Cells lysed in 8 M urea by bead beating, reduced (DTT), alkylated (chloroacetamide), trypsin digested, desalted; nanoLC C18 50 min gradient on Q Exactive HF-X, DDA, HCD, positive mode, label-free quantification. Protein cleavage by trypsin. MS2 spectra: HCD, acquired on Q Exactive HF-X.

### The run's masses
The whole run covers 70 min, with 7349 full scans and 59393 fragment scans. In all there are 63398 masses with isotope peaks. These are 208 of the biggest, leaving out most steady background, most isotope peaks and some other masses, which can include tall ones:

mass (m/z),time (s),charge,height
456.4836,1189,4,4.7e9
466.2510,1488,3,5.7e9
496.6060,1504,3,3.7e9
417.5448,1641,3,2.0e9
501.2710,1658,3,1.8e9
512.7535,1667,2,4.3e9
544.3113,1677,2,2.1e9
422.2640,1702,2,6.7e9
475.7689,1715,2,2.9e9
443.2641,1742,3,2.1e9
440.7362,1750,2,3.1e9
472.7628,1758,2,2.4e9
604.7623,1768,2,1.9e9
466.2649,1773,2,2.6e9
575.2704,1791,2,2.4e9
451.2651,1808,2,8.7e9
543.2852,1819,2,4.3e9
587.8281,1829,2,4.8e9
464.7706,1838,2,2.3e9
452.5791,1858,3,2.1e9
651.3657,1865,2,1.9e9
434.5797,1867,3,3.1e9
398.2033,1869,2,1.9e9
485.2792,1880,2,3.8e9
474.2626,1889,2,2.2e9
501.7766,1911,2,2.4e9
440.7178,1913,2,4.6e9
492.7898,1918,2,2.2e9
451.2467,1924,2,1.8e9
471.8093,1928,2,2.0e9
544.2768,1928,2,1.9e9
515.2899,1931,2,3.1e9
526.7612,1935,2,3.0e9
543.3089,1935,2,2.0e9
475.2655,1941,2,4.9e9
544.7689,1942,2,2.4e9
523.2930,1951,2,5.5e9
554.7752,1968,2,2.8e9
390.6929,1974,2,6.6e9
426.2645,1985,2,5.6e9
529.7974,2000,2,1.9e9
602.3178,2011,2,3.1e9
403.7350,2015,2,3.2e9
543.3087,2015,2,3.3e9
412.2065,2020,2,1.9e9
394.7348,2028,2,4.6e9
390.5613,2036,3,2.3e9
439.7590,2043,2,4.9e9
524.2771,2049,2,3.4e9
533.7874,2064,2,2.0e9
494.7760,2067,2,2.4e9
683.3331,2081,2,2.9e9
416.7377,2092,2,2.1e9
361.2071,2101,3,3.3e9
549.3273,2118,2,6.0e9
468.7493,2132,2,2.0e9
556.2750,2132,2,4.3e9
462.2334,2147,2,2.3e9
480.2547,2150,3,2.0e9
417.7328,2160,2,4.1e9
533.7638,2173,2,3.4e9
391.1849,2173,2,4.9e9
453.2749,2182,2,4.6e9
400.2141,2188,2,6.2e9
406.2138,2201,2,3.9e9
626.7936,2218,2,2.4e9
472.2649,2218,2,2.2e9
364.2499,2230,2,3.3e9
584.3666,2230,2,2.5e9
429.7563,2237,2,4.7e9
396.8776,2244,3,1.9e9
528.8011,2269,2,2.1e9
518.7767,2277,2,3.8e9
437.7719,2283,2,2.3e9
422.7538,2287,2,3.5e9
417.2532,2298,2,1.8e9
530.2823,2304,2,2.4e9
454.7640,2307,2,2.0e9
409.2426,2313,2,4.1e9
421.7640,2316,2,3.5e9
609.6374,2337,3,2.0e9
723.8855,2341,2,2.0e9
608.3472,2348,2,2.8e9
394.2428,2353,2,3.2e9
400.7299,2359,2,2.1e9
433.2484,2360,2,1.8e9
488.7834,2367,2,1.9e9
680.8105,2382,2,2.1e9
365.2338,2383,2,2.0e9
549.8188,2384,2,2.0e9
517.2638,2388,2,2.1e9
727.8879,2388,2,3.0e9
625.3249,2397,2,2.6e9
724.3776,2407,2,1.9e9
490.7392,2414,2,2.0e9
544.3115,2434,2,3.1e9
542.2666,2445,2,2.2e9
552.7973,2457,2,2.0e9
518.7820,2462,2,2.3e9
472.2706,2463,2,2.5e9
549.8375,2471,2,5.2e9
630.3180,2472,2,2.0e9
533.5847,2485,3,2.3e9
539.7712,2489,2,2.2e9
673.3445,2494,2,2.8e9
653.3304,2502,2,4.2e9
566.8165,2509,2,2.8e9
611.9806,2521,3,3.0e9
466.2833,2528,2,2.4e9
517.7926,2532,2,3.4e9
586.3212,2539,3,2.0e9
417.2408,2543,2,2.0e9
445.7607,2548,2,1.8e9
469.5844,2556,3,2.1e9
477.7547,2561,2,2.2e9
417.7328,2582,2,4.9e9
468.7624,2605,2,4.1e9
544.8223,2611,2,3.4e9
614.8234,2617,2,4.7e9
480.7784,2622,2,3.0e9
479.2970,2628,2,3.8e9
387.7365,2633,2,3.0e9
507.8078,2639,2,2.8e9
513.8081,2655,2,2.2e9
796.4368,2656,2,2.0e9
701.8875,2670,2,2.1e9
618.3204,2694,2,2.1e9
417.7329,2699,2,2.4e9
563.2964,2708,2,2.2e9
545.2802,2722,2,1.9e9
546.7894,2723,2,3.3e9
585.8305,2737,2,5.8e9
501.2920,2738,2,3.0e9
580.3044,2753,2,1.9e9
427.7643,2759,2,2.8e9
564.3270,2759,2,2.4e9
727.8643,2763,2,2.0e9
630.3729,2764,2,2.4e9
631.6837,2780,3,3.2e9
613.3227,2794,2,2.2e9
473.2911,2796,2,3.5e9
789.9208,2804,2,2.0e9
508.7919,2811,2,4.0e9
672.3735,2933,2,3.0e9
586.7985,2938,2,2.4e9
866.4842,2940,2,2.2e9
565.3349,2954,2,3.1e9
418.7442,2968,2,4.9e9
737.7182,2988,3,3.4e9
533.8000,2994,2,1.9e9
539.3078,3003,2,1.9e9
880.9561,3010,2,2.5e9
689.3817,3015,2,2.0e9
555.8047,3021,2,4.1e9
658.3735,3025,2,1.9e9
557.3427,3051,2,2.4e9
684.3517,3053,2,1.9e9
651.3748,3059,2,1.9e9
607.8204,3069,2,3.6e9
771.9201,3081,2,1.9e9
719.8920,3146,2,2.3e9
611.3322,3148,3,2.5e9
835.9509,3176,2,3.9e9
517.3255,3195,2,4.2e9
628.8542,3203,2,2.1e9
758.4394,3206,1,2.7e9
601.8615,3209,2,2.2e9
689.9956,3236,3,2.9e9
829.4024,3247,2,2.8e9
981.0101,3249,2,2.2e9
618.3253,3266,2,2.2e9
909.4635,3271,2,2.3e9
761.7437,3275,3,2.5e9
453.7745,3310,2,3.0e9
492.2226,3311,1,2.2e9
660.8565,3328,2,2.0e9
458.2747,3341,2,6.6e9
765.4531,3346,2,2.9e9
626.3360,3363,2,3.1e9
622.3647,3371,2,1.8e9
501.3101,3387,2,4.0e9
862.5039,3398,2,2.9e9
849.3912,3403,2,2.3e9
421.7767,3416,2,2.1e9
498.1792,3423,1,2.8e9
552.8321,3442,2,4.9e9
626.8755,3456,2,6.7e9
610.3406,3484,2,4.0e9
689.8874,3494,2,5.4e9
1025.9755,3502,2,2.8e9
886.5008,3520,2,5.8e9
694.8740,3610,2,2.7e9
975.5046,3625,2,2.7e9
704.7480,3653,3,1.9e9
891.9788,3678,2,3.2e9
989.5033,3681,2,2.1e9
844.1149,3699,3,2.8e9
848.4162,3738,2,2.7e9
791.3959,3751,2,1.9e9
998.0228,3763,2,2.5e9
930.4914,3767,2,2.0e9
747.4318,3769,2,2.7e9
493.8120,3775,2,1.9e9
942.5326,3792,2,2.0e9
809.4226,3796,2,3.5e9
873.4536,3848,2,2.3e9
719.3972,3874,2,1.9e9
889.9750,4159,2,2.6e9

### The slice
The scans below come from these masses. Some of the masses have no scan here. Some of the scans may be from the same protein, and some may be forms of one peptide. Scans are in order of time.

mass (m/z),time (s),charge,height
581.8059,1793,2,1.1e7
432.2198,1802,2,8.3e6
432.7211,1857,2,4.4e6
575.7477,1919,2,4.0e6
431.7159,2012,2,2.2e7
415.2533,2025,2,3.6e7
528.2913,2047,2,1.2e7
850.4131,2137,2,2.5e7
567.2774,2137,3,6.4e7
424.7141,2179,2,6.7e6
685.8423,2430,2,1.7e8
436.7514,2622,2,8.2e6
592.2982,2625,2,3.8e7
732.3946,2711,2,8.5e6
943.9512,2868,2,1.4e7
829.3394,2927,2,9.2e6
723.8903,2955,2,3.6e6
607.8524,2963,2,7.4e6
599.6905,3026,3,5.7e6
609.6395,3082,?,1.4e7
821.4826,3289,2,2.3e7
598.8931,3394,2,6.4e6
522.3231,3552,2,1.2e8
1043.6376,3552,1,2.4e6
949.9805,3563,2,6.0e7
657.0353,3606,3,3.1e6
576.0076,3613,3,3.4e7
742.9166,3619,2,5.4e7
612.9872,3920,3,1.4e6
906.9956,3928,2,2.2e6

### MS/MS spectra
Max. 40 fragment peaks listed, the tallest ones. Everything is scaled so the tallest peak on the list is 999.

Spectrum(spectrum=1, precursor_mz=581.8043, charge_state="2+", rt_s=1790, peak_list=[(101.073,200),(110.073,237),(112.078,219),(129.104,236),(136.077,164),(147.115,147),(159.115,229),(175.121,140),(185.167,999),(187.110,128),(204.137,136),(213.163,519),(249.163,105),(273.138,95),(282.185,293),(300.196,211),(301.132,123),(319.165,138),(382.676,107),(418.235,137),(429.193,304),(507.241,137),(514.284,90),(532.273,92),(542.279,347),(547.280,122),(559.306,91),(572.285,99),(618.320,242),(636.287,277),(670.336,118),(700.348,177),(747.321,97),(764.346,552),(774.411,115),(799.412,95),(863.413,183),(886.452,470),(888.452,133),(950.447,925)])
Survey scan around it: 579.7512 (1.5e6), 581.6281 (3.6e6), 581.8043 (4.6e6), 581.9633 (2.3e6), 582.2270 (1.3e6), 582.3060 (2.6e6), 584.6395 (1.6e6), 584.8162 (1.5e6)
Annotation: y1 +R at 175.121, y4 +M[+15.9949]GQ at 507.241, y5 +E at 636.287, y6 +Q at 764.346, y6^2 at 382.676, y7 +V at 863.413, y8 +S at 950.447, y9^2 +L at 532.273, b2 +VL at 213.163, b3 +S at 300.196, y5-64 at 572.285, y6-64 at 700.348, y6-17 at 747.321, y7-64 at 799.412, y8-64 at 886.452, b3-18 at 282.185, a2 at 185.167, int. SV-28 at 159.115, int. SV at 187.110, immonium Q at 101.073
Rank 1: VLSVQEM[+15.9949]GQR [0.99]
Source protein: Gamma-glutamyl phosphate reductase (proA, A0A9Q3XVQ5)

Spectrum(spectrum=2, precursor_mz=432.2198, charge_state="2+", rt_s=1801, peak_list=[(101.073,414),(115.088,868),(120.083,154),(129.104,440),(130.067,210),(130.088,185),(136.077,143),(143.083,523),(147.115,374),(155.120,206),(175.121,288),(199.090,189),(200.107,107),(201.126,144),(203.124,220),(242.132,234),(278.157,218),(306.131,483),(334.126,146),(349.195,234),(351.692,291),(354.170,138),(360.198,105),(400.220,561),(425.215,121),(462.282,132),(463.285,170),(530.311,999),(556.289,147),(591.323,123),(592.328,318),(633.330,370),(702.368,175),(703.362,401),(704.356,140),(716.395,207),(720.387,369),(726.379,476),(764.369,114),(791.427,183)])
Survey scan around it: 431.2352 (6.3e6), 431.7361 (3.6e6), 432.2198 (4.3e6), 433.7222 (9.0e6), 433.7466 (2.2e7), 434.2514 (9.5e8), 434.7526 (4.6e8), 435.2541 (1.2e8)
Annotation: y1 +R at 175.121, y5 at 530.311, y6 +W at 716.395, b2 +M[+15.9949]W at 334.126, a2 at 306.131, p-64^2 at 400.220
Rank 1: M[+15.9949]WVANAR [0.98]
Source protein: LysM peptidoglycan-binding domain-containing protein (C122C_0532, A0A9Q3SY70)

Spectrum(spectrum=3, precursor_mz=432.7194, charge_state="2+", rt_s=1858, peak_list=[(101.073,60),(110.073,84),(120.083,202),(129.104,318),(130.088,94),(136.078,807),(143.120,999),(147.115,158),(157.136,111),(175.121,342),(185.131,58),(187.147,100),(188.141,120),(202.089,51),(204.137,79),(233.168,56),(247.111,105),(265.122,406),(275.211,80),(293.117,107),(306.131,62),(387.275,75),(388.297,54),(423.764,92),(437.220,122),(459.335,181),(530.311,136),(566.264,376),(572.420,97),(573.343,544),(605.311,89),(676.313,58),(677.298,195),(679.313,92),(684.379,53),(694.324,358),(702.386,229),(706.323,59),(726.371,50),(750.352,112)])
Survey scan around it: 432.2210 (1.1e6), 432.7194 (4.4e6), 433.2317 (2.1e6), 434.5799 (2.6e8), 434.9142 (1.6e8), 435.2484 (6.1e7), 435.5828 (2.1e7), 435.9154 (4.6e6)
Annotation: -
Rank 1: no confident match

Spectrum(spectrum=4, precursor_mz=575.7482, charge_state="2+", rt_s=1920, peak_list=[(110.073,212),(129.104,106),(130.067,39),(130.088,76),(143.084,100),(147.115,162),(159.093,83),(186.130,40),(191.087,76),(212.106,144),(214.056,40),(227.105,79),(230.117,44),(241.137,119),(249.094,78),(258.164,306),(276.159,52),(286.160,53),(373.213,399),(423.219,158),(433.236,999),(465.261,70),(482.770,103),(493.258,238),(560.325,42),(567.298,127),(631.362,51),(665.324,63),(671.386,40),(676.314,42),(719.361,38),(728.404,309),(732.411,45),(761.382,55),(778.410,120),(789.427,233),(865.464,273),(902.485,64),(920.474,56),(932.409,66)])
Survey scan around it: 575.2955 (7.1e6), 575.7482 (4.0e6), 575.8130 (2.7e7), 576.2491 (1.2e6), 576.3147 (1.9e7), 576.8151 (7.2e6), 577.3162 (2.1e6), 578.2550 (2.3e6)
Annotation: y1 +K at 147.115, y7 at 932.409, y1-17 at 130.088, a2 at 191.087
Rank 1: SMDEYNTYK [0.60]
Source protein: LysM peptidoglycan-binding domain-containing protein (C122C_0532, A0A9Q3SY70), if the peptide is right

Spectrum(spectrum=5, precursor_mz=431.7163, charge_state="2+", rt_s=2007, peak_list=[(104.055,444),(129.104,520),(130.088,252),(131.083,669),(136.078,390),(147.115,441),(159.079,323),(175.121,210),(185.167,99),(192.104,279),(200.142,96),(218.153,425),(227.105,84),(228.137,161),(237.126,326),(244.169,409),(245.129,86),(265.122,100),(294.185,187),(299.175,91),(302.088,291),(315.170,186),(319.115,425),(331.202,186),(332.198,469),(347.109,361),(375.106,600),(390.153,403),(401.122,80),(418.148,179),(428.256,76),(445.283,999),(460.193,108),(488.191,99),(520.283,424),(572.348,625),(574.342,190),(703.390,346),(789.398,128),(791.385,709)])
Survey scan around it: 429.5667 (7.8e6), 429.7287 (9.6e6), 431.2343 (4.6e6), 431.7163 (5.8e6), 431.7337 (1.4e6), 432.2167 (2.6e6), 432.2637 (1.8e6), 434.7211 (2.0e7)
Annotation: y1 +K at 147.115, y2 +A at 218.153, y1-17 at 130.088
Rank 1: LEEDSAAK [0.35]
Source protein: Ribbon-helix-helix protein CopG domain-containing protein (KIJ07_07035, A0ABS7V5A8), if the peptide is right

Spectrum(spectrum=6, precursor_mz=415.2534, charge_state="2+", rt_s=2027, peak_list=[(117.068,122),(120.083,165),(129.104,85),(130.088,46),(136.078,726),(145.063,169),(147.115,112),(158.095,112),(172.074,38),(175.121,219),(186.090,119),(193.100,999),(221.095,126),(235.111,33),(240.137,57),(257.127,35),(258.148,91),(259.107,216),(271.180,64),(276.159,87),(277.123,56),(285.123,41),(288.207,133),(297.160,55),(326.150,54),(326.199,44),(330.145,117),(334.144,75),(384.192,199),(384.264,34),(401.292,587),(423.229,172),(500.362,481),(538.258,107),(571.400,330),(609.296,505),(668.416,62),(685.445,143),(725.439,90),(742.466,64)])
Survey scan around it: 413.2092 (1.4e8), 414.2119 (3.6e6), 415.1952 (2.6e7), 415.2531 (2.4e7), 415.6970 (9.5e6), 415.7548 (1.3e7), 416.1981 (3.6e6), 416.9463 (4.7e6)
Annotation: y1 +R at 175.121, y2 +L at 288.207, y3 +I at 401.292, y4 +V at 500.362, y5 +A at 571.400, y6 +N at 685.445, y7 +G at 742.466, b2 +SG at 145.063, b3 +N at 259.107, b4 +A at 330.145, y1-17 at 158.095, y2-17 at 271.180, y3-17 at 384.264, y6-17 at 668.416, y7-17 at 725.439, a2 at 117.068, int. GN at 172.074, int. NA at 186.090
Rank 1: SGNAVILR [0.99]
Source protein: Gamma-glutamyl phosphate reductase (proA, A0A9Q3XVQ5)

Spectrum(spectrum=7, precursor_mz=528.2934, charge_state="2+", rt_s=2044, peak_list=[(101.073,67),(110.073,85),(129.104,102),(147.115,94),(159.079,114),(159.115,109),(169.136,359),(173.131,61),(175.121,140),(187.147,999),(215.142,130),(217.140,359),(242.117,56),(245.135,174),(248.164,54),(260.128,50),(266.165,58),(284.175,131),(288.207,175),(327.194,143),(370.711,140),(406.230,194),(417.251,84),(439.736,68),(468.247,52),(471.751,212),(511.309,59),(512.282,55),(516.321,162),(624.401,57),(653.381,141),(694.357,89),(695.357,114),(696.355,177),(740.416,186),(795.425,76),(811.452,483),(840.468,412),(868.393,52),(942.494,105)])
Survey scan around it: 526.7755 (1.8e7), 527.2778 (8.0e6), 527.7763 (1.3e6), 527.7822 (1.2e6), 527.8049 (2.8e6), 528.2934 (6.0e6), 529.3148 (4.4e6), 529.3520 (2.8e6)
Annotation: y1 +R at 175.121, y2 +L at 288.207, y3 +E at 417.251, y4 +V at 516.321, y5 +H at 653.381, y5^2 at 327.194, y6 +S at 740.416, y6^2 at 370.711, y7 +A at 811.452, y7^2 at 406.230, y8 +M at 942.494, y8^2 at 471.751, b2 +LM at 245.135, a2 at 217.140, int. AS at 159.079, immonium H at 110.073
Rank 1: LMASHVELR [0.99]
Source protein: Gamma-glutamyl phosphate reductase (proA, A0A9Q3XVQ5)

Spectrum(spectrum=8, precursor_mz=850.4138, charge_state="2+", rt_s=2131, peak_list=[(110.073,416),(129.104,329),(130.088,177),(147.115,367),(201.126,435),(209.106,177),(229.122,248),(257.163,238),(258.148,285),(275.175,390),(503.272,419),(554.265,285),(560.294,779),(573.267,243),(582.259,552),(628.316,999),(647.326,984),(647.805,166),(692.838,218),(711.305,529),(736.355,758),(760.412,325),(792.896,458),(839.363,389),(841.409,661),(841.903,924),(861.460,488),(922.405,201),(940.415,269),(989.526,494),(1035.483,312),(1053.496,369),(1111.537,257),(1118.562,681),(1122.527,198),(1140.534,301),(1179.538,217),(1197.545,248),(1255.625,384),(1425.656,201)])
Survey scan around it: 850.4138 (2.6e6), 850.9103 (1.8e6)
Annotation: y1 +K at 147.115, y2 +Q at 275.175, y4 +PM at 503.272, y5 +G at 560.294, y6 +S at 647.326, y7 +L at 760.412, y8 +T at 861.460, y9 +Q at 989.526, y10 +E at 1118.562, y11 +H at 1255.625, y11^2 at 628.316, y12^2 +E at 692.838, y13^2 +S at 736.355, y14^2 +L at 792.896, b2 +DL at 229.122, b5 +SEH at 582.259, b6 +E at 711.305, b7 +Q at 839.363, b8 +T at 940.415, b9 +L at 1053.496, b10 +S at 1140.534, b11 +G at 1197.545, b12^2 +P at 647.805, b13 +M at 1425.656, y1-18 at 129.104, y1-17 at 130.088, y2-18 at 257.163, y2-17 at 258.148, b8-18 at 922.405, b9-18 at 1035.483, b10-18 at 1122.527, b11-18 at 1179.538, a2 at 201.126, a5 at 554.265, p-18^2 at 841.409, p-17^2 at 841.903, immonium H at 110.073
Rank 1: DLSEHEQTLSGPMQK [0.99]
Source protein: Gamma-glutamyl phosphate reductase (proA, A0A9Q3XVQ5)

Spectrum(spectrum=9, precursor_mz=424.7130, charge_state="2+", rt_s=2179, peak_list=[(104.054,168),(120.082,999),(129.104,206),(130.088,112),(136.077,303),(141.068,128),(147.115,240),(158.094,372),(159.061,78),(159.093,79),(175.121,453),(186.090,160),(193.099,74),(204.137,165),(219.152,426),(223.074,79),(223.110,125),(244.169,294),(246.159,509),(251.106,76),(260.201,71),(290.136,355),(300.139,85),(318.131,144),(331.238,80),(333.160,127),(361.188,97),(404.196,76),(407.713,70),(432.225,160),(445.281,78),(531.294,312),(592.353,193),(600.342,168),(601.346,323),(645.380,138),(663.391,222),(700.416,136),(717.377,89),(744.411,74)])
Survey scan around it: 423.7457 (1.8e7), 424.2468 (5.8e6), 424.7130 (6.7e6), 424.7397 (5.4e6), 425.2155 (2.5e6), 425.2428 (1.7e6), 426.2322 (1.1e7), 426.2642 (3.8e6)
Annotation: y1 +R at 175.121, y2 +A at 246.159, y3 +N[+0.9840] at 361.188, y4 +A at 432.225, y5 +V at 531.294, y6 +W at 717.377, b2 +MW at 318.131, y1-17 at 158.094, a2 at 290.136, immonium M at 104.054, immonium W at 159.093
Rank 1: MWVAN[+0.9840]AR [0.99]
Source protein: LysM peptidoglycan-binding domain-containing protein (C122C_0532, A0A9Q3SY70)

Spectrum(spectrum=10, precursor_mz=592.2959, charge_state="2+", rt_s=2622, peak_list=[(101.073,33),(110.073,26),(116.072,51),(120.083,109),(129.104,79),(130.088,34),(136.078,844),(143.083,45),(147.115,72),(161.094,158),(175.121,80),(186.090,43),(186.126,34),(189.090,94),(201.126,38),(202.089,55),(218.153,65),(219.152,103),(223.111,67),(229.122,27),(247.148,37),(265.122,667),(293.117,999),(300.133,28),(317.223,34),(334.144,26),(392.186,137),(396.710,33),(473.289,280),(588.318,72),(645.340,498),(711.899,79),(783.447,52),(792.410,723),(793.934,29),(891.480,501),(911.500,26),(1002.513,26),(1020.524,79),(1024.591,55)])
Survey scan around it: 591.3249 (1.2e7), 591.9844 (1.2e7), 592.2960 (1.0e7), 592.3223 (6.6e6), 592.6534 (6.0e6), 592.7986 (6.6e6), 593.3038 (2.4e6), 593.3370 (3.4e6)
Annotation: y1 +R at 175.121, y4 +GQI at 473.289, y5 +D at 588.318, y6 +G at 645.340, y7 +F at 792.410, y7^2 at 396.710, y8 +V at 891.480, y9 +E at 1020.524, b2 +YE at 293.117, b3 +V at 392.186, y9-18 at 1002.513, a2 at 265.122, int. GQ at 186.090, int. EV-28 at 201.126, int. VF-28 at 219.152, int. EV at 229.122, int. VF at 247.148, immonium Q at 101.073, immonium F at 120.083, immonium Y at 136.078
Rank 1: YEVFGDGQIR [0.99]
Source protein: Gamma-glutamyl phosphate reductase (proA, A0A9Q3XVQ5)

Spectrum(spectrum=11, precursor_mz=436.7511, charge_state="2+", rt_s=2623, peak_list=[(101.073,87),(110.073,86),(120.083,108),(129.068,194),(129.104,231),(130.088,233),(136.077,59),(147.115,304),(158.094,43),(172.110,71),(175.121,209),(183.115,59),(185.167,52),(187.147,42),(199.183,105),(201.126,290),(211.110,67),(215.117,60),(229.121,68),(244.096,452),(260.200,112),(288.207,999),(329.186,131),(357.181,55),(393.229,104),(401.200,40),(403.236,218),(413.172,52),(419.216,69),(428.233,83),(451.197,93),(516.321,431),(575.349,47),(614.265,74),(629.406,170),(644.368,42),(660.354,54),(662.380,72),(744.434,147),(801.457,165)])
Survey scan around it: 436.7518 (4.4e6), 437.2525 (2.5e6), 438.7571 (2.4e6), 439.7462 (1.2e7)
Annotation: y1 +R at 175.121, y2 +I at 288.207, y3 +D at 403.236, y4 +I at 516.321, y5 +I at 629.406, y6 +D at 744.434, y7 +G at 801.457, b2 +AG at 129.068, b3 +D at 244.096, b4 +I at 357.181, y1-17 at 158.094, a2 at 101.073, a4 at 329.186, p-17^2 at 428.233, int. DI-28 at 201.126, int. DI at 229.121
Rank 1: AGDIIDIR [0.99]
Source protein: ClC family H(+)/Cl(-) exchange transporter (KIJ12_07440, A0A9Q3XTQ9)

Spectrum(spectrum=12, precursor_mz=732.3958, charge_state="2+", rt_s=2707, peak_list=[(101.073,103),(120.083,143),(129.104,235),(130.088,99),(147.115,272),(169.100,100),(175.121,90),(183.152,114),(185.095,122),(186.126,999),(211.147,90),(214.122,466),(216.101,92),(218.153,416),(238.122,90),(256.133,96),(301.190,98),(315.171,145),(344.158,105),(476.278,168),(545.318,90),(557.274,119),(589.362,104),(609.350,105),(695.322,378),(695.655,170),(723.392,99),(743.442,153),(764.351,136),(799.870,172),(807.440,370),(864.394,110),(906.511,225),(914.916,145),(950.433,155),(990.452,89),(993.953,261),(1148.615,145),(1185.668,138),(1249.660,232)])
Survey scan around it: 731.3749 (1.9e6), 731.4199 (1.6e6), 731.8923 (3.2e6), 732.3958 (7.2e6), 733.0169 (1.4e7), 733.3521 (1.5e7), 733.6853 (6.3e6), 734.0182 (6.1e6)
Annotation: y1 +K at 147.115, y4 +SLE at 476.278, y5 +L at 589.362, y7 +AM[+15.9949] at 807.440, y8 +V at 906.511, y10 +NQ at 1148.615, y11 +T at 1249.660, b2 +NV at 214.122, b3 +T at 315.171, b5 +NQ at 557.274, y1-18 at 129.104, y1-17 at 130.088, y7-64 at 743.442, y11-64 at 1185.668, a2 at 186.126, int. TN at 216.101, immonium Q at 101.073
Rank 1: NVTNQVAM[+15.9949]LSLEK selected as M+1 [0.99]
Source protein: Gamma-glutamyl phosphate reductase (proA, A0A9Q3XVQ5)

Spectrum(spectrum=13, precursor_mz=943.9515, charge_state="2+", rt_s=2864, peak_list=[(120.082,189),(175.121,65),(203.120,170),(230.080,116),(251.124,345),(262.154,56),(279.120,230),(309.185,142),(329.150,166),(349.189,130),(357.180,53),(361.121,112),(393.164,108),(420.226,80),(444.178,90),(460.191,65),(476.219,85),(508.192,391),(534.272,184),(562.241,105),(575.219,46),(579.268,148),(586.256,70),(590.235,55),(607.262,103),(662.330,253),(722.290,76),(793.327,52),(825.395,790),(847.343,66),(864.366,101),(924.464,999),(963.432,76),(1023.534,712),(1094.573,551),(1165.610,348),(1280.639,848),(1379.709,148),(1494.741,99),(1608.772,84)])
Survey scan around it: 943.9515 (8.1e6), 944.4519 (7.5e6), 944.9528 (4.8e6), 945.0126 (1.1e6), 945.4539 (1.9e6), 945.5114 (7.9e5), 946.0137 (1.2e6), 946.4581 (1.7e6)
Annotation: y1 +R at 175.121, y2 +S at 262.154, y3 +S at 349.189, y4 +A at 420.226, y5 +N at 534.272, y6 +Q at 662.330, y7 +Y at 825.395, y8 +V at 924.464, y9 +V at 1023.534, y10 +A at 1094.573, y11 +A at 1165.610, y12 +D at 1280.639, y13 +V at 1379.709, y14 +D at 1494.741, y15 +N at 1608.772, b2 +FM at 279.120, b3 +N at 393.164, b4 +D at 508.192, b5 +V at 607.262, b6 +D at 722.290, b7 +A at 793.327, b8 +A at 864.366, b9 +V at 963.432, b5-17 at 590.235, b8-17 at 847.343, a2 at 251.124, a5 at 579.268, int. ND at 230.080, int. NDV at 329.150, int. VDAA at 357.180, int. MND at 361.121, int. NDVD at 444.178, int. MNDV at 460.191, immonium F at 120.082
Rank 1: FMNDVDAAVVYQNASSR [0.99]
Source protein: Gamma-glutamyl phosphate reductase (proA, A0A9Q3XVQ5)

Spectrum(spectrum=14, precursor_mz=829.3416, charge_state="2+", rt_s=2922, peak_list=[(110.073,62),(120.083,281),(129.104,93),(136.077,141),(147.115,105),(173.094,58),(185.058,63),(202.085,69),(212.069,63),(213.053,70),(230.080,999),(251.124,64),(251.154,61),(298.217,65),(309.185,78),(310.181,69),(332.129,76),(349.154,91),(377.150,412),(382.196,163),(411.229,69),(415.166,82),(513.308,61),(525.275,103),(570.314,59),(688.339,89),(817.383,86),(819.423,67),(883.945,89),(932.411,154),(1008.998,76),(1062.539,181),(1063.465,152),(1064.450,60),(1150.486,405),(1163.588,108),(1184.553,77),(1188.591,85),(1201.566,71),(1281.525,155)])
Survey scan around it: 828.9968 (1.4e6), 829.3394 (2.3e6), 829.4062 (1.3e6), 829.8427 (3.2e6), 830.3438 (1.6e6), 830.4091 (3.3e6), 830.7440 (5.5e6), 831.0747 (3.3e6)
Annotation: y1 +K at 147.115, y2 +Y at 310.181, y3 +T at 411.229, y4 +N at 525.275, y5 +Y at 688.339, y6 +E at 817.383, y7 +D at 932.411, y9 +SM at 1150.486, y10 +M at 1281.525, b2 +DN at 230.080, b3 +F at 377.150, y1-18 at 129.104, b2-18 at 212.069, b2-17 at 213.053, a2 at 202.085, a3 at 349.154, immonium F at 120.083, immonium Y at 136.077
Rank 1: DNFMSMDEYNTYK [0.99]
Source protein: LysM peptidoglycan-binding domain-containing protein (C122C_0532, A0A9Q3SY70)

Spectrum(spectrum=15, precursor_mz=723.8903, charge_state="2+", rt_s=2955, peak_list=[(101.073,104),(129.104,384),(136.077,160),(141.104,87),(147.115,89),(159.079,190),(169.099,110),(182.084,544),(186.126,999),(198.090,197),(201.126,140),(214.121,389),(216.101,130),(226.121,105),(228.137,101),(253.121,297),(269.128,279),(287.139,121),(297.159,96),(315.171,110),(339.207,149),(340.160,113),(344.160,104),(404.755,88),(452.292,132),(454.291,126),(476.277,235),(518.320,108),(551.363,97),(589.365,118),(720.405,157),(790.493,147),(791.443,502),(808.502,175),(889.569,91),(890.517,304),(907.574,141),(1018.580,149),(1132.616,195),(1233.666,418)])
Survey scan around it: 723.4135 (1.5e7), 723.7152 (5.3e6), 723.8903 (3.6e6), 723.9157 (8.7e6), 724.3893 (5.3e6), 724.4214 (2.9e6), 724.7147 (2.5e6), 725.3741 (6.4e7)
Annotation: y1 +K at 147.115, y4 +SLE at 476.277, y5 +L at 589.365, y6 +M at 720.405, y7 +A at 791.443, y8 +V at 890.517, y9 +Q at 1018.580, y10 +N at 1132.616, y11 +T at 1233.666, b2 +NV at 214.121, b3 +T at 315.171, y1-18 at 129.104, b3-18 at 297.159, a2 at 186.126, int. TN-18 at 198.090, int. VT at 201.126, int. TN at 216.101, int. QV at 228.137, int. TNQ at 344.160, immonium Q at 101.073
Rank 1: NVTNQVAMLSLEK [0.90]
Source protein: Gamma-glutamyl phosphate reductase (proA, A0A9Q3XVQ5)

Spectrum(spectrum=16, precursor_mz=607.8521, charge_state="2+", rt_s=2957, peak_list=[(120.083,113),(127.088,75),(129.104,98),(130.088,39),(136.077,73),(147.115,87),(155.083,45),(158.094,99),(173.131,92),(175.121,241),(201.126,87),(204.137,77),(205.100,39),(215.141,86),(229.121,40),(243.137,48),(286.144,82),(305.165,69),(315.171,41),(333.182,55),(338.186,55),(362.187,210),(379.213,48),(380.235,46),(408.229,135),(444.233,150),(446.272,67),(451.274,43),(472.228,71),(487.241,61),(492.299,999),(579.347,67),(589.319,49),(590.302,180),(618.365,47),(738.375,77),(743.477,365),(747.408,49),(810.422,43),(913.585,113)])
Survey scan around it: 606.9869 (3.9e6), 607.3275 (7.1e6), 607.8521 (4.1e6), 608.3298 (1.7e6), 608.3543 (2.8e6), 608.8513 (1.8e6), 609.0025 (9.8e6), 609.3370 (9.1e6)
Annotation: y1 +K at 147.115, y7 at 743.477, y9 +GL at 913.585, b2 +GP at 155.083, b5 +M[+15.9949]GL at 472.228, y1-18 at 129.104, y1-17 at 130.088, b5-64 at 408.229, a2 at 127.088, a5 at 444.233
Rank 1: GPM[+15.9949]GLPALTTIK [0.90]
Source protein: Gamma-glutamyl phosphate reductase (proA, A0A9Q3XVQ5)
Further peaks fit a co-eluting peptide: LSHISTGGGASLEYLEGK (3+, m/z 606.99): b2 at 201.126, y2 at 204.137, y3 at 333.182, b3 at 338.186, b4 at 451.274, y6 at 738.375, b9 at 810.422

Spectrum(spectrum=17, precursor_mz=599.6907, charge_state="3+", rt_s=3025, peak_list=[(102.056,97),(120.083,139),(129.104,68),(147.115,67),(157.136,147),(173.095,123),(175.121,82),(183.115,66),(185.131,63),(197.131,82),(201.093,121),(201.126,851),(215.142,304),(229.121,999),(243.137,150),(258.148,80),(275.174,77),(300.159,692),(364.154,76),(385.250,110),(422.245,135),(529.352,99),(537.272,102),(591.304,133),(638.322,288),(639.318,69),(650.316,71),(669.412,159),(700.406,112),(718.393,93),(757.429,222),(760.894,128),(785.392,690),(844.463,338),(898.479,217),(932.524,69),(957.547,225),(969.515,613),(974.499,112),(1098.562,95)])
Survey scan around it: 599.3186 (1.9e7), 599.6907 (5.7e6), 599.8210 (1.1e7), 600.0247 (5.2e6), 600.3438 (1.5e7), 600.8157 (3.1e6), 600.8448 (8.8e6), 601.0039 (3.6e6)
Annotation: y1 +R at 175.121, y7 at 718.393, y9 +TL at 932.524, b7 at 669.412, y5-18^2 at 258.148
Rank 1: RASLGLAPVTLNASLSAR [0.60]
Source protein: LysM peptidoglycan-binding domain-containing protein (C122C_0532, A0A9Q3SY70), if the peptide is right

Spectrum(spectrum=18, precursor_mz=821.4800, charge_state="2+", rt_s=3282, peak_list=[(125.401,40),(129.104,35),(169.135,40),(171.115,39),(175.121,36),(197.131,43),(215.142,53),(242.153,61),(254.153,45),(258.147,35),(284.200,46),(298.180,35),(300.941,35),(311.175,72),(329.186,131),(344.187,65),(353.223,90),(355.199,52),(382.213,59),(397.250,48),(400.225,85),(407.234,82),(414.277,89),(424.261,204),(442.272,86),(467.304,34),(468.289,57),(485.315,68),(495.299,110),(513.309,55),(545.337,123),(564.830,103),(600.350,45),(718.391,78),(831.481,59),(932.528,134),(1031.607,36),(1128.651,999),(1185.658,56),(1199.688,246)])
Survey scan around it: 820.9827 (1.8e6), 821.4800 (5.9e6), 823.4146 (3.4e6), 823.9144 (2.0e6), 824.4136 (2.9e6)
Annotation: y1 +R at 175.121, y7 at 718.391, y8 +L at 831.481, y9 +T at 932.528, y10 +V at 1031.607, y11 +P at 1128.651, y11^2 at 564.830, y12 +A at 1199.688, y12^2 at 600.350, b4 at 329.186, b5 +L at 442.272, b6 +A at 513.309, y8-18^2 at 407.234, b3-18 at 254.153, b4-18 at 311.175, b5-18 at 424.261, b6-18 at 495.299, a5 at 414.277, a6 at 485.315, int. PV-28 at 169.135, int. LG at 171.115, int. PV at 197.131, int. TL at 215.142, int. GLA at 242.153, int. SLG at 258.147, int. LGL at 284.200, int. PVT at 298.180, int. TLNA at 400.225
Rank 1: ASLGLAPVTLNASLSAR selected as M+1 [0.90]
Source protein: LysM peptidoglycan-binding domain-containing protein (C122C_0532, A0A9Q3SY70)

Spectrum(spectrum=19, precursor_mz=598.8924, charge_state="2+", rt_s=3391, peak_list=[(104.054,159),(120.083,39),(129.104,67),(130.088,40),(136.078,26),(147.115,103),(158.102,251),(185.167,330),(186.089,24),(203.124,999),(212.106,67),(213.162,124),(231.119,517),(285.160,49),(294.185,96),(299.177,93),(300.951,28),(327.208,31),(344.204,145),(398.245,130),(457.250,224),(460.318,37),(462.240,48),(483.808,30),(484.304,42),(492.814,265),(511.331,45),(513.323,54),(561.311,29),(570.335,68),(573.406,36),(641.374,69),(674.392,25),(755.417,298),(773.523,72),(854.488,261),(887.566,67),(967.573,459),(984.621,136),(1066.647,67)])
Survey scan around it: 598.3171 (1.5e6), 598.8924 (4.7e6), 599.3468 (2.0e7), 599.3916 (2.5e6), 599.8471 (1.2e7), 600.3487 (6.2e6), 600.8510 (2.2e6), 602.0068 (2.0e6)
Annotation: y1 +K at 147.115, y4 +TLV at 460.318, y5 +I at 573.406, y7 +SL at 773.523, y8 +N at 887.566, y9 +P at 984.621, y9^2 at 492.814, b2 +LV at 213.162, y1-18 at 129.104, y1-17 at 130.088, y9-18^2 at 483.808, y9-17^2 at 484.304, a2 at 185.167
Rank 1: LVPNSLITLVK [0.99]
Source protein: ClC family H(+)/Cl(-) exchange transporter (KIJ12_07440, A0A9Q3XTQ9)

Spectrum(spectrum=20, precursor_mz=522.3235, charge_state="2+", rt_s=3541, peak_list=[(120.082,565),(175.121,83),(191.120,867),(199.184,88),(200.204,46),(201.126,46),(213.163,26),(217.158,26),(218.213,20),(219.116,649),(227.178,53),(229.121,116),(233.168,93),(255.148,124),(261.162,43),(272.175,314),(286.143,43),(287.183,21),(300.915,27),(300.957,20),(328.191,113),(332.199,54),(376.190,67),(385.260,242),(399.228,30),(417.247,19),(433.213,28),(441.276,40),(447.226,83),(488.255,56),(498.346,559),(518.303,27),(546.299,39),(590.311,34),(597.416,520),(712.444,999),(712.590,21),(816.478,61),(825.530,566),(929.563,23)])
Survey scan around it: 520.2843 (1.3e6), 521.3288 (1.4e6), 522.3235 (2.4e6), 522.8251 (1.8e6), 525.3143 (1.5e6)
Annotation: y1 +R at 175.121, y2 +P at 272.175, y3 +I at 385.260, y4 +L at 498.346, y5 +V at 597.416, y6 +D at 712.444, y7 +I at 825.530, b2 +AF at 219.116, b3 +I at 332.199, b4 +D at 447.226, b5 +V at 546.299, y2-17 at 255.148, a2 at 191.120, a5 at 518.303, int. LI-28 at 199.184, int. ID-28 at 201.126, int. VL at 213.163, int. LI at 227.178, int. ID at 229.121, int. FI-28 at 233.168, int. FI at 261.162, int. IDV at 328.191, int. FID at 376.190, int. IDVL at 441.276, immonium F at 120.082
Rank 1: AFIDVLIPR [0.99]
Source protein: Gamma-glutamyl phosphate reductase (proA, A0A9Q3XVQ5)

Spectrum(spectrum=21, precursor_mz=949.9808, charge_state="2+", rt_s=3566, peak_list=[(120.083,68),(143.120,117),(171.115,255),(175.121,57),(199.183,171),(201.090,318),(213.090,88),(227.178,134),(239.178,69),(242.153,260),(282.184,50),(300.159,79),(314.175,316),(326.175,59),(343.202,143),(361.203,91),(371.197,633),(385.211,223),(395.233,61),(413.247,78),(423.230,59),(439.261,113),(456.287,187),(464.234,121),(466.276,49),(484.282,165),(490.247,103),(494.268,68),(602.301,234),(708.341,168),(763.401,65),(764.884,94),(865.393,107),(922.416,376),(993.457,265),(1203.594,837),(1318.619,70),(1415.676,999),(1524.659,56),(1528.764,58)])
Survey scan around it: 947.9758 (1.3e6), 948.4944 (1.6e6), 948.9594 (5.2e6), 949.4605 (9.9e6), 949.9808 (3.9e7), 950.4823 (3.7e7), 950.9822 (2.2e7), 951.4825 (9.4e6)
Annotation: y1 +R at 175.121, y2 +W at 361.203, y3 +E at 490.247, y6 +PYD at 865.393, y7 +G at 922.416, y8 +A at 993.457, y10 +PL at 1203.594, y10^2 at 602.301, y11 +D at 1318.619, y12 +P at 1415.676, y12^2 at 708.341, y13 +L at 1528.764, y13^2 at 764.884, b2 +AV at 171.115, b3 +A at 242.153, b4 +E at 371.197, b5 +L at 484.282, b5-18 at 466.276, a2 at 143.120, a4 at 343.202, a5 at 456.287, int. AE at 201.090, int. PD at 213.090, int. PLA at 282.184, int. VAE at 300.159, int. AEL at 314.175, int. LPD at 326.175, int. VAEL at 413.247, int. LPDP at 423.230, int. PDPLA at 494.268
Rank 1: AVAELPDPLAGPYDEWR [0.99]
Source protein: Gamma-glutamyl phosphate reductase (proA, A0A9Q3XVQ5)

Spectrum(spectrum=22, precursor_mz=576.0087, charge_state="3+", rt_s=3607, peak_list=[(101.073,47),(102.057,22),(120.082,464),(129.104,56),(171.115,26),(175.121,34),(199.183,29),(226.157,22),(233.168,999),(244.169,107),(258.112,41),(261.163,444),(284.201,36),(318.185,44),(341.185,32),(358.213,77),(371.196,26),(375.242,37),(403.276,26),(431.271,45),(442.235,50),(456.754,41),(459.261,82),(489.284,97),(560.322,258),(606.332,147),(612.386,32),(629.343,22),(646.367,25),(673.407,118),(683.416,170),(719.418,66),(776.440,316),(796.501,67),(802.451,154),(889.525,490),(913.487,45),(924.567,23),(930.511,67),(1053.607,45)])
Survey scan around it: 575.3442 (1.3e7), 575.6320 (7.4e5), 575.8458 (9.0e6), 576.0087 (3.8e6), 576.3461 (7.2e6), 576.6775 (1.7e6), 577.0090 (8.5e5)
Annotation: y1 +R at 175.121, y3 +SL at 375.242, y4 +N at 489.284, y5 +A at 560.322, y6 +I at 673.407, y7 +E at 802.451, y8 +Q at 930.511, b7 at 683.416, b8 +I at 796.501, b9 +Q at 924.567, b10 +E at 1053.607, y3-17 at 358.213, y8-17 at 913.487, y8-18^2 at 456.754, int. N[+0.9840]AA at 258.112, int. IQE at 371.196, int. AIQE at 442.235, immonium Q at 101.073, immonium E at 102.057
Rank 1: LKLN[+0.9840]AAAIQEIANSLR [0.90]
Source protein: Gamma-glutamyl phosphate reductase (proA, A0A9Q3XVQ5)

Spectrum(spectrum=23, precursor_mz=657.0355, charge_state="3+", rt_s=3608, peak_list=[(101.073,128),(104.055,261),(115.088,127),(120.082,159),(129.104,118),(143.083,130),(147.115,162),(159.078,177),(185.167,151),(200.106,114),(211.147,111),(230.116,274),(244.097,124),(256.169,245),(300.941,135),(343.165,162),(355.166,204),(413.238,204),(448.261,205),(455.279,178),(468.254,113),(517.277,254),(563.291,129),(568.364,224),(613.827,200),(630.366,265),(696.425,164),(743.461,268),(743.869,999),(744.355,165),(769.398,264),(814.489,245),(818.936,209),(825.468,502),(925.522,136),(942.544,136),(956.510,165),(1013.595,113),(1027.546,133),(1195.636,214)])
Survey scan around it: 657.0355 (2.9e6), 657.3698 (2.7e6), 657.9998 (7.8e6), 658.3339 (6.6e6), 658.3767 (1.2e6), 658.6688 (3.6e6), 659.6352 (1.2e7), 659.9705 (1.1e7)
Annotation: y1 +K at 147.115, y4 +NQQ at 517.277, y5 +L at 630.366, y7 +AL at 814.489, y8 +Q at 942.544, y9 +A at 1013.595, b4 at 455.279, b5 +L at 568.364, b6 +Q at 696.425, b7 +E at 825.468, b7^2 at 413.238, b8 +M at 956.510, b9 +A at 1027.546, b11^2 +QA at 613.827, y1-18 at 129.104, y8-17 at 925.522, immonium Q at 101.073, immonium M at 104.055
Rank 1: RNALLQEMAQALLNQQK [0.99]
Source protein: Gamma-glutamyl phosphate reductase (proA, A0A9Q3XVQ5)

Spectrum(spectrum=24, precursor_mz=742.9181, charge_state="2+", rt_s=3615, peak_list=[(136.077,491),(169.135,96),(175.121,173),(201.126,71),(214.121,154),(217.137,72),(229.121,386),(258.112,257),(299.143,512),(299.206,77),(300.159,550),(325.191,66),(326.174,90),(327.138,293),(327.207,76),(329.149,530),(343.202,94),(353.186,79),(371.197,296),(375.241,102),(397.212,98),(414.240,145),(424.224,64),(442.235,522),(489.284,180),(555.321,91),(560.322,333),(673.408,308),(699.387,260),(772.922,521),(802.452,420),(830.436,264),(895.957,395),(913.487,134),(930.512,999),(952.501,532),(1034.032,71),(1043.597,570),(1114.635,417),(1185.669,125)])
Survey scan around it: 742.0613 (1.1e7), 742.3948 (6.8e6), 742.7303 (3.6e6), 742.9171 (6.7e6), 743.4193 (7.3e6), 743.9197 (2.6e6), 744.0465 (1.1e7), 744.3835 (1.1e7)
Relative to scan 22, the neutral mass is about 241.18 Da lighter. Shared peaks include that scan's y1, y3, y4, y5, y6, y7 and y8. Moved by the same mass: that scan's b7 to 442.235 (b5 here), b8 to 555.321 (b6 here).
Annotation: y1 +R at 175.121, y3 +SL at 375.241, y4 +N at 489.284, y5 +A at 560.322, y6 +I at 673.408, y7 +E at 802.452, y8 +Q at 930.512, y9 +I at 1043.597, y10 +A at 1114.635, y11 +A at 1185.669, b2 +LN[+0.9840] at 229.121, b3 +A at 300.159, b4 +A at 371.197, b5 +A at 442.235, b6 +I at 555.321, y8-17 at 913.487, b4-18 at 353.186, b5-18 at 424.224, a2 at 201.126, a4 at 343.202, a5 at 414.240, int. AAA at 214.121, int. QE at 258.112, int. AAAI at 327.207, int. N[+0.9840]AAA at 329.149
Rank 1: LN[+0.9840]AAAIQEIANSLR [0.98]
Source protein: Gamma-glutamyl phosphate reductase (proA, A0A9Q3XVQ5)

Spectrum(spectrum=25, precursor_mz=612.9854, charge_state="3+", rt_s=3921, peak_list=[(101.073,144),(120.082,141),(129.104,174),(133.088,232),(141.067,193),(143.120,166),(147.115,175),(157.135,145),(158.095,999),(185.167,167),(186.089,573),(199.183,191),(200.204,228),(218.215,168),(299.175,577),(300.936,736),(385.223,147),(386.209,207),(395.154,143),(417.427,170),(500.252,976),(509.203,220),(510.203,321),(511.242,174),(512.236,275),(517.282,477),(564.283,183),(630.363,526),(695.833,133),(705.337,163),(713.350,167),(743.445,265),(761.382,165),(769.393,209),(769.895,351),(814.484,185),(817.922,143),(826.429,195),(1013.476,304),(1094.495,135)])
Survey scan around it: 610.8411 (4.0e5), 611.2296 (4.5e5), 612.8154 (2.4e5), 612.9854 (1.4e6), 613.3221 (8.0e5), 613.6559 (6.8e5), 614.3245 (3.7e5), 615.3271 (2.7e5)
Compared with scan 23, the neutral mass is about 132.15 Da lighter. The peaks in common include that scan's y1, y4, y5 and y7.
Annotation: y1 +K at 147.115, y4 +NQQ at 517.282, y5 +L at 630.363, y6 +L at 743.445, y7 +A at 814.484, y12^2 at 713.350, y13^2 +L at 769.895, y14^2 +L at 826.429, b2 +NA at 186.089, b3 +L at 299.175, b10 at 1094.495, y1-18 at 129.104, y3-18 at 385.223, y3-17 at 386.209, y4-17 at 500.252, y13-17^2 at 761.382, y14-17^2 at 817.922, a2 at 158.095, int. LQE[+23.9581] at 395.154, immonium Q at 101.073
Rank 1: NALLQEMAQALLNQQK with an aluminium ion in place of three protons (+23.958 Da) (unlocalised) [0.90]
Source protein: Gamma-glutamyl phosphate reductase (proA, A0A9Q3XVQ5)

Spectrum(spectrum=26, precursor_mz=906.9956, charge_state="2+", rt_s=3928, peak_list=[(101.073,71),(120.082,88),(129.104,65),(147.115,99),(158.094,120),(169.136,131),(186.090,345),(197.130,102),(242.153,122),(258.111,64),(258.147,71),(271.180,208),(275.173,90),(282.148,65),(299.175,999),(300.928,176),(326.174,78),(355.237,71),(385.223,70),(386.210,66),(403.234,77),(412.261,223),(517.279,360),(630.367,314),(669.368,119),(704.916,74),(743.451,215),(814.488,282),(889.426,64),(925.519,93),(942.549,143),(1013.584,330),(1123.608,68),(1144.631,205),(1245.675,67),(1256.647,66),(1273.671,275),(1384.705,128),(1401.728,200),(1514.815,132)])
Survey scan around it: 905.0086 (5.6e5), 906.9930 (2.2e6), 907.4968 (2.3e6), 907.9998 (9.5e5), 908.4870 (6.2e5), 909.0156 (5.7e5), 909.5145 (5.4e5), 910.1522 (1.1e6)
Against scan 25, this peptide measures about 23.96 Da lighter. Recurring here: that scan's b2, b3, y1, y4, y5, y6 and y7.
Annotation: y1 +K at 147.115, y2 +Q at 275.173, y3 +Q at 403.234, y4 +N at 517.279, y5 +L at 630.367, y6 +L at 743.451, y7 +A at 814.488, y8 +Q at 942.549, y9 +A at 1013.584, y10 +M at 1144.631, y11 +E at 1273.671, y12 +Q at 1401.728, y13 +L at 1514.815, b2 +NA at 186.090, b3 +L at 299.175, b4 +L at 412.261, b6 +QE at 669.368, y1-18 at 129.104, y2-17 at 258.147, y3-18 at 385.223, y3-17 at 386.210, y8-17 at 925.519, y11-17 at 1256.647, y12-17 at 1384.705, b3-17 at 282.148, a2 at 158.094, a3 at 271.180, int. LQ at 242.153, int. QE at 258.111, int. LLQ at 355.237, immonium Q at 101.073
Rank 1: NALLQEMAQALLNQQK [0.99]
Source protein: Gamma-glutamyl phosphate reductase (proA, A0A9Q3XVQ5)

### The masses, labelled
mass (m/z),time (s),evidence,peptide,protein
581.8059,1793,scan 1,VLSVQEM[+15.9949]GQR,proA
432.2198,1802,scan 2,M[+15.9949]WVANAR,LysM peptidoglycan-binding domain-containing protein (A0A9Q3SY70)
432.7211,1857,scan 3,unlabelled,-
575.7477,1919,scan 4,SMDEYNTYK (uncertain),"LysM peptidoglycan-binding domain-containing protein (A0A9Q3SY70), if the peptide is right"
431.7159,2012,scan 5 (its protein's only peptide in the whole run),LEEDSAAK (only a guess),"Ribbon-helix-helix protein CopG domain-containing protein (A0ABS7V5A8), if the peptide is right (rests on one peptide)"
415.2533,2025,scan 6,SGNAVILR,proA
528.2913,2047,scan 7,LMASHVELR,proA
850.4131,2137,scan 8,DLSEHEQTLSGPMQK,proA
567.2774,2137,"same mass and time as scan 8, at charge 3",DLSEHEQTLSGPMQK,proA
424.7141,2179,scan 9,MWVAN[+0.9840]AR,LysM peptidoglycan-binding domain-containing protein (A0A9Q3SY70)
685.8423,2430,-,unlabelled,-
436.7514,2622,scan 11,AGDIIDIR,ClC family H(+)/Cl(-) exchange transporter (A0A9Q3XTQ9)
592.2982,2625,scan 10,YEVFGDGQIR,proA
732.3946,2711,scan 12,NVTNQVAM[+15.9949]LSLEK selected as M+1,proA
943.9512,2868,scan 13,FMNDVDAAVVYQNASSR,proA
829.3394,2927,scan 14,DNFMSMDEYNTYK,LysM peptidoglycan-binding domain-containing protein (A0A9Q3SY70)
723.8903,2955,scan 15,NVTNQVAMLSLEK,proA
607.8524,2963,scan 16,GPM[+15.9949]GLPALTTIK,proA
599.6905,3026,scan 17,RASLGLAPVTLNASLSAR (uncertain),"LysM peptidoglycan-binding domain-containing protein (A0A9Q3SY70), if the peptide is right"
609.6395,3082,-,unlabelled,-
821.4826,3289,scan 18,ASLGLAPVTLNASLSAR selected as M+1,LysM peptidoglycan-binding domain-containing protein (A0A9Q3SY70)
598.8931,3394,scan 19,LVPNSLITLVK,ClC family H(+)/Cl(-) exchange transporter (A0A9Q3XTQ9)
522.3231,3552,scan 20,AFIDVLIPR,proA
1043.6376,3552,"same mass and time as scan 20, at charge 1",AFIDVLIPR,proA
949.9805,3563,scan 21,AVAELPDPLAGPYDEWR,proA
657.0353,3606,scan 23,RNALLQEMAQALLNQQK,proA
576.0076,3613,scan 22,LKLN[+0.9840]AAAIQEIANSLR,proA
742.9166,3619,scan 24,LN[+0.9840]AAAIQEIANSLR,proA
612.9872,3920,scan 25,"NALLQEMAQALLNQQK and an aluminium ion in place of three protons (+23.958 Da), position not fixed by the fragments",proA
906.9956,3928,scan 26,NALLQEMAQALLNQQK,proA

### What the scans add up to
- Scans 1, 6, 7, 8, 10, 12, 13, 15, 16, 20, 21, 22, 23, 24, 25 and 26: 14 peptides of Gamma-glutamyl phosphate reductase (proA, A0A9Q3XVQ5). These scans cover residues 2-11, 14-43, 52-66, 68-100, 138-145, 194-202, 279-287, 353-369 and 393-414 of its 415 residues.
- Scans 2, 9, 14 and 18: 3 peptides of LysM peptidoglycan-binding domain-containing protein (C122C_0532, A0A9Q3SY70). These scans cover residues 170-182, 239-255 and 311-317 of its 339 residues. Scans 4 and 17 may belong here too.
- Scans 11 and 19: 2 peptides of ClC family H(+)/Cl(-) exchange transporter (KIJ12_07440, A0A9Q3XTQ9). These scans cover residues 460-470 and 486-493 of its 506 residues.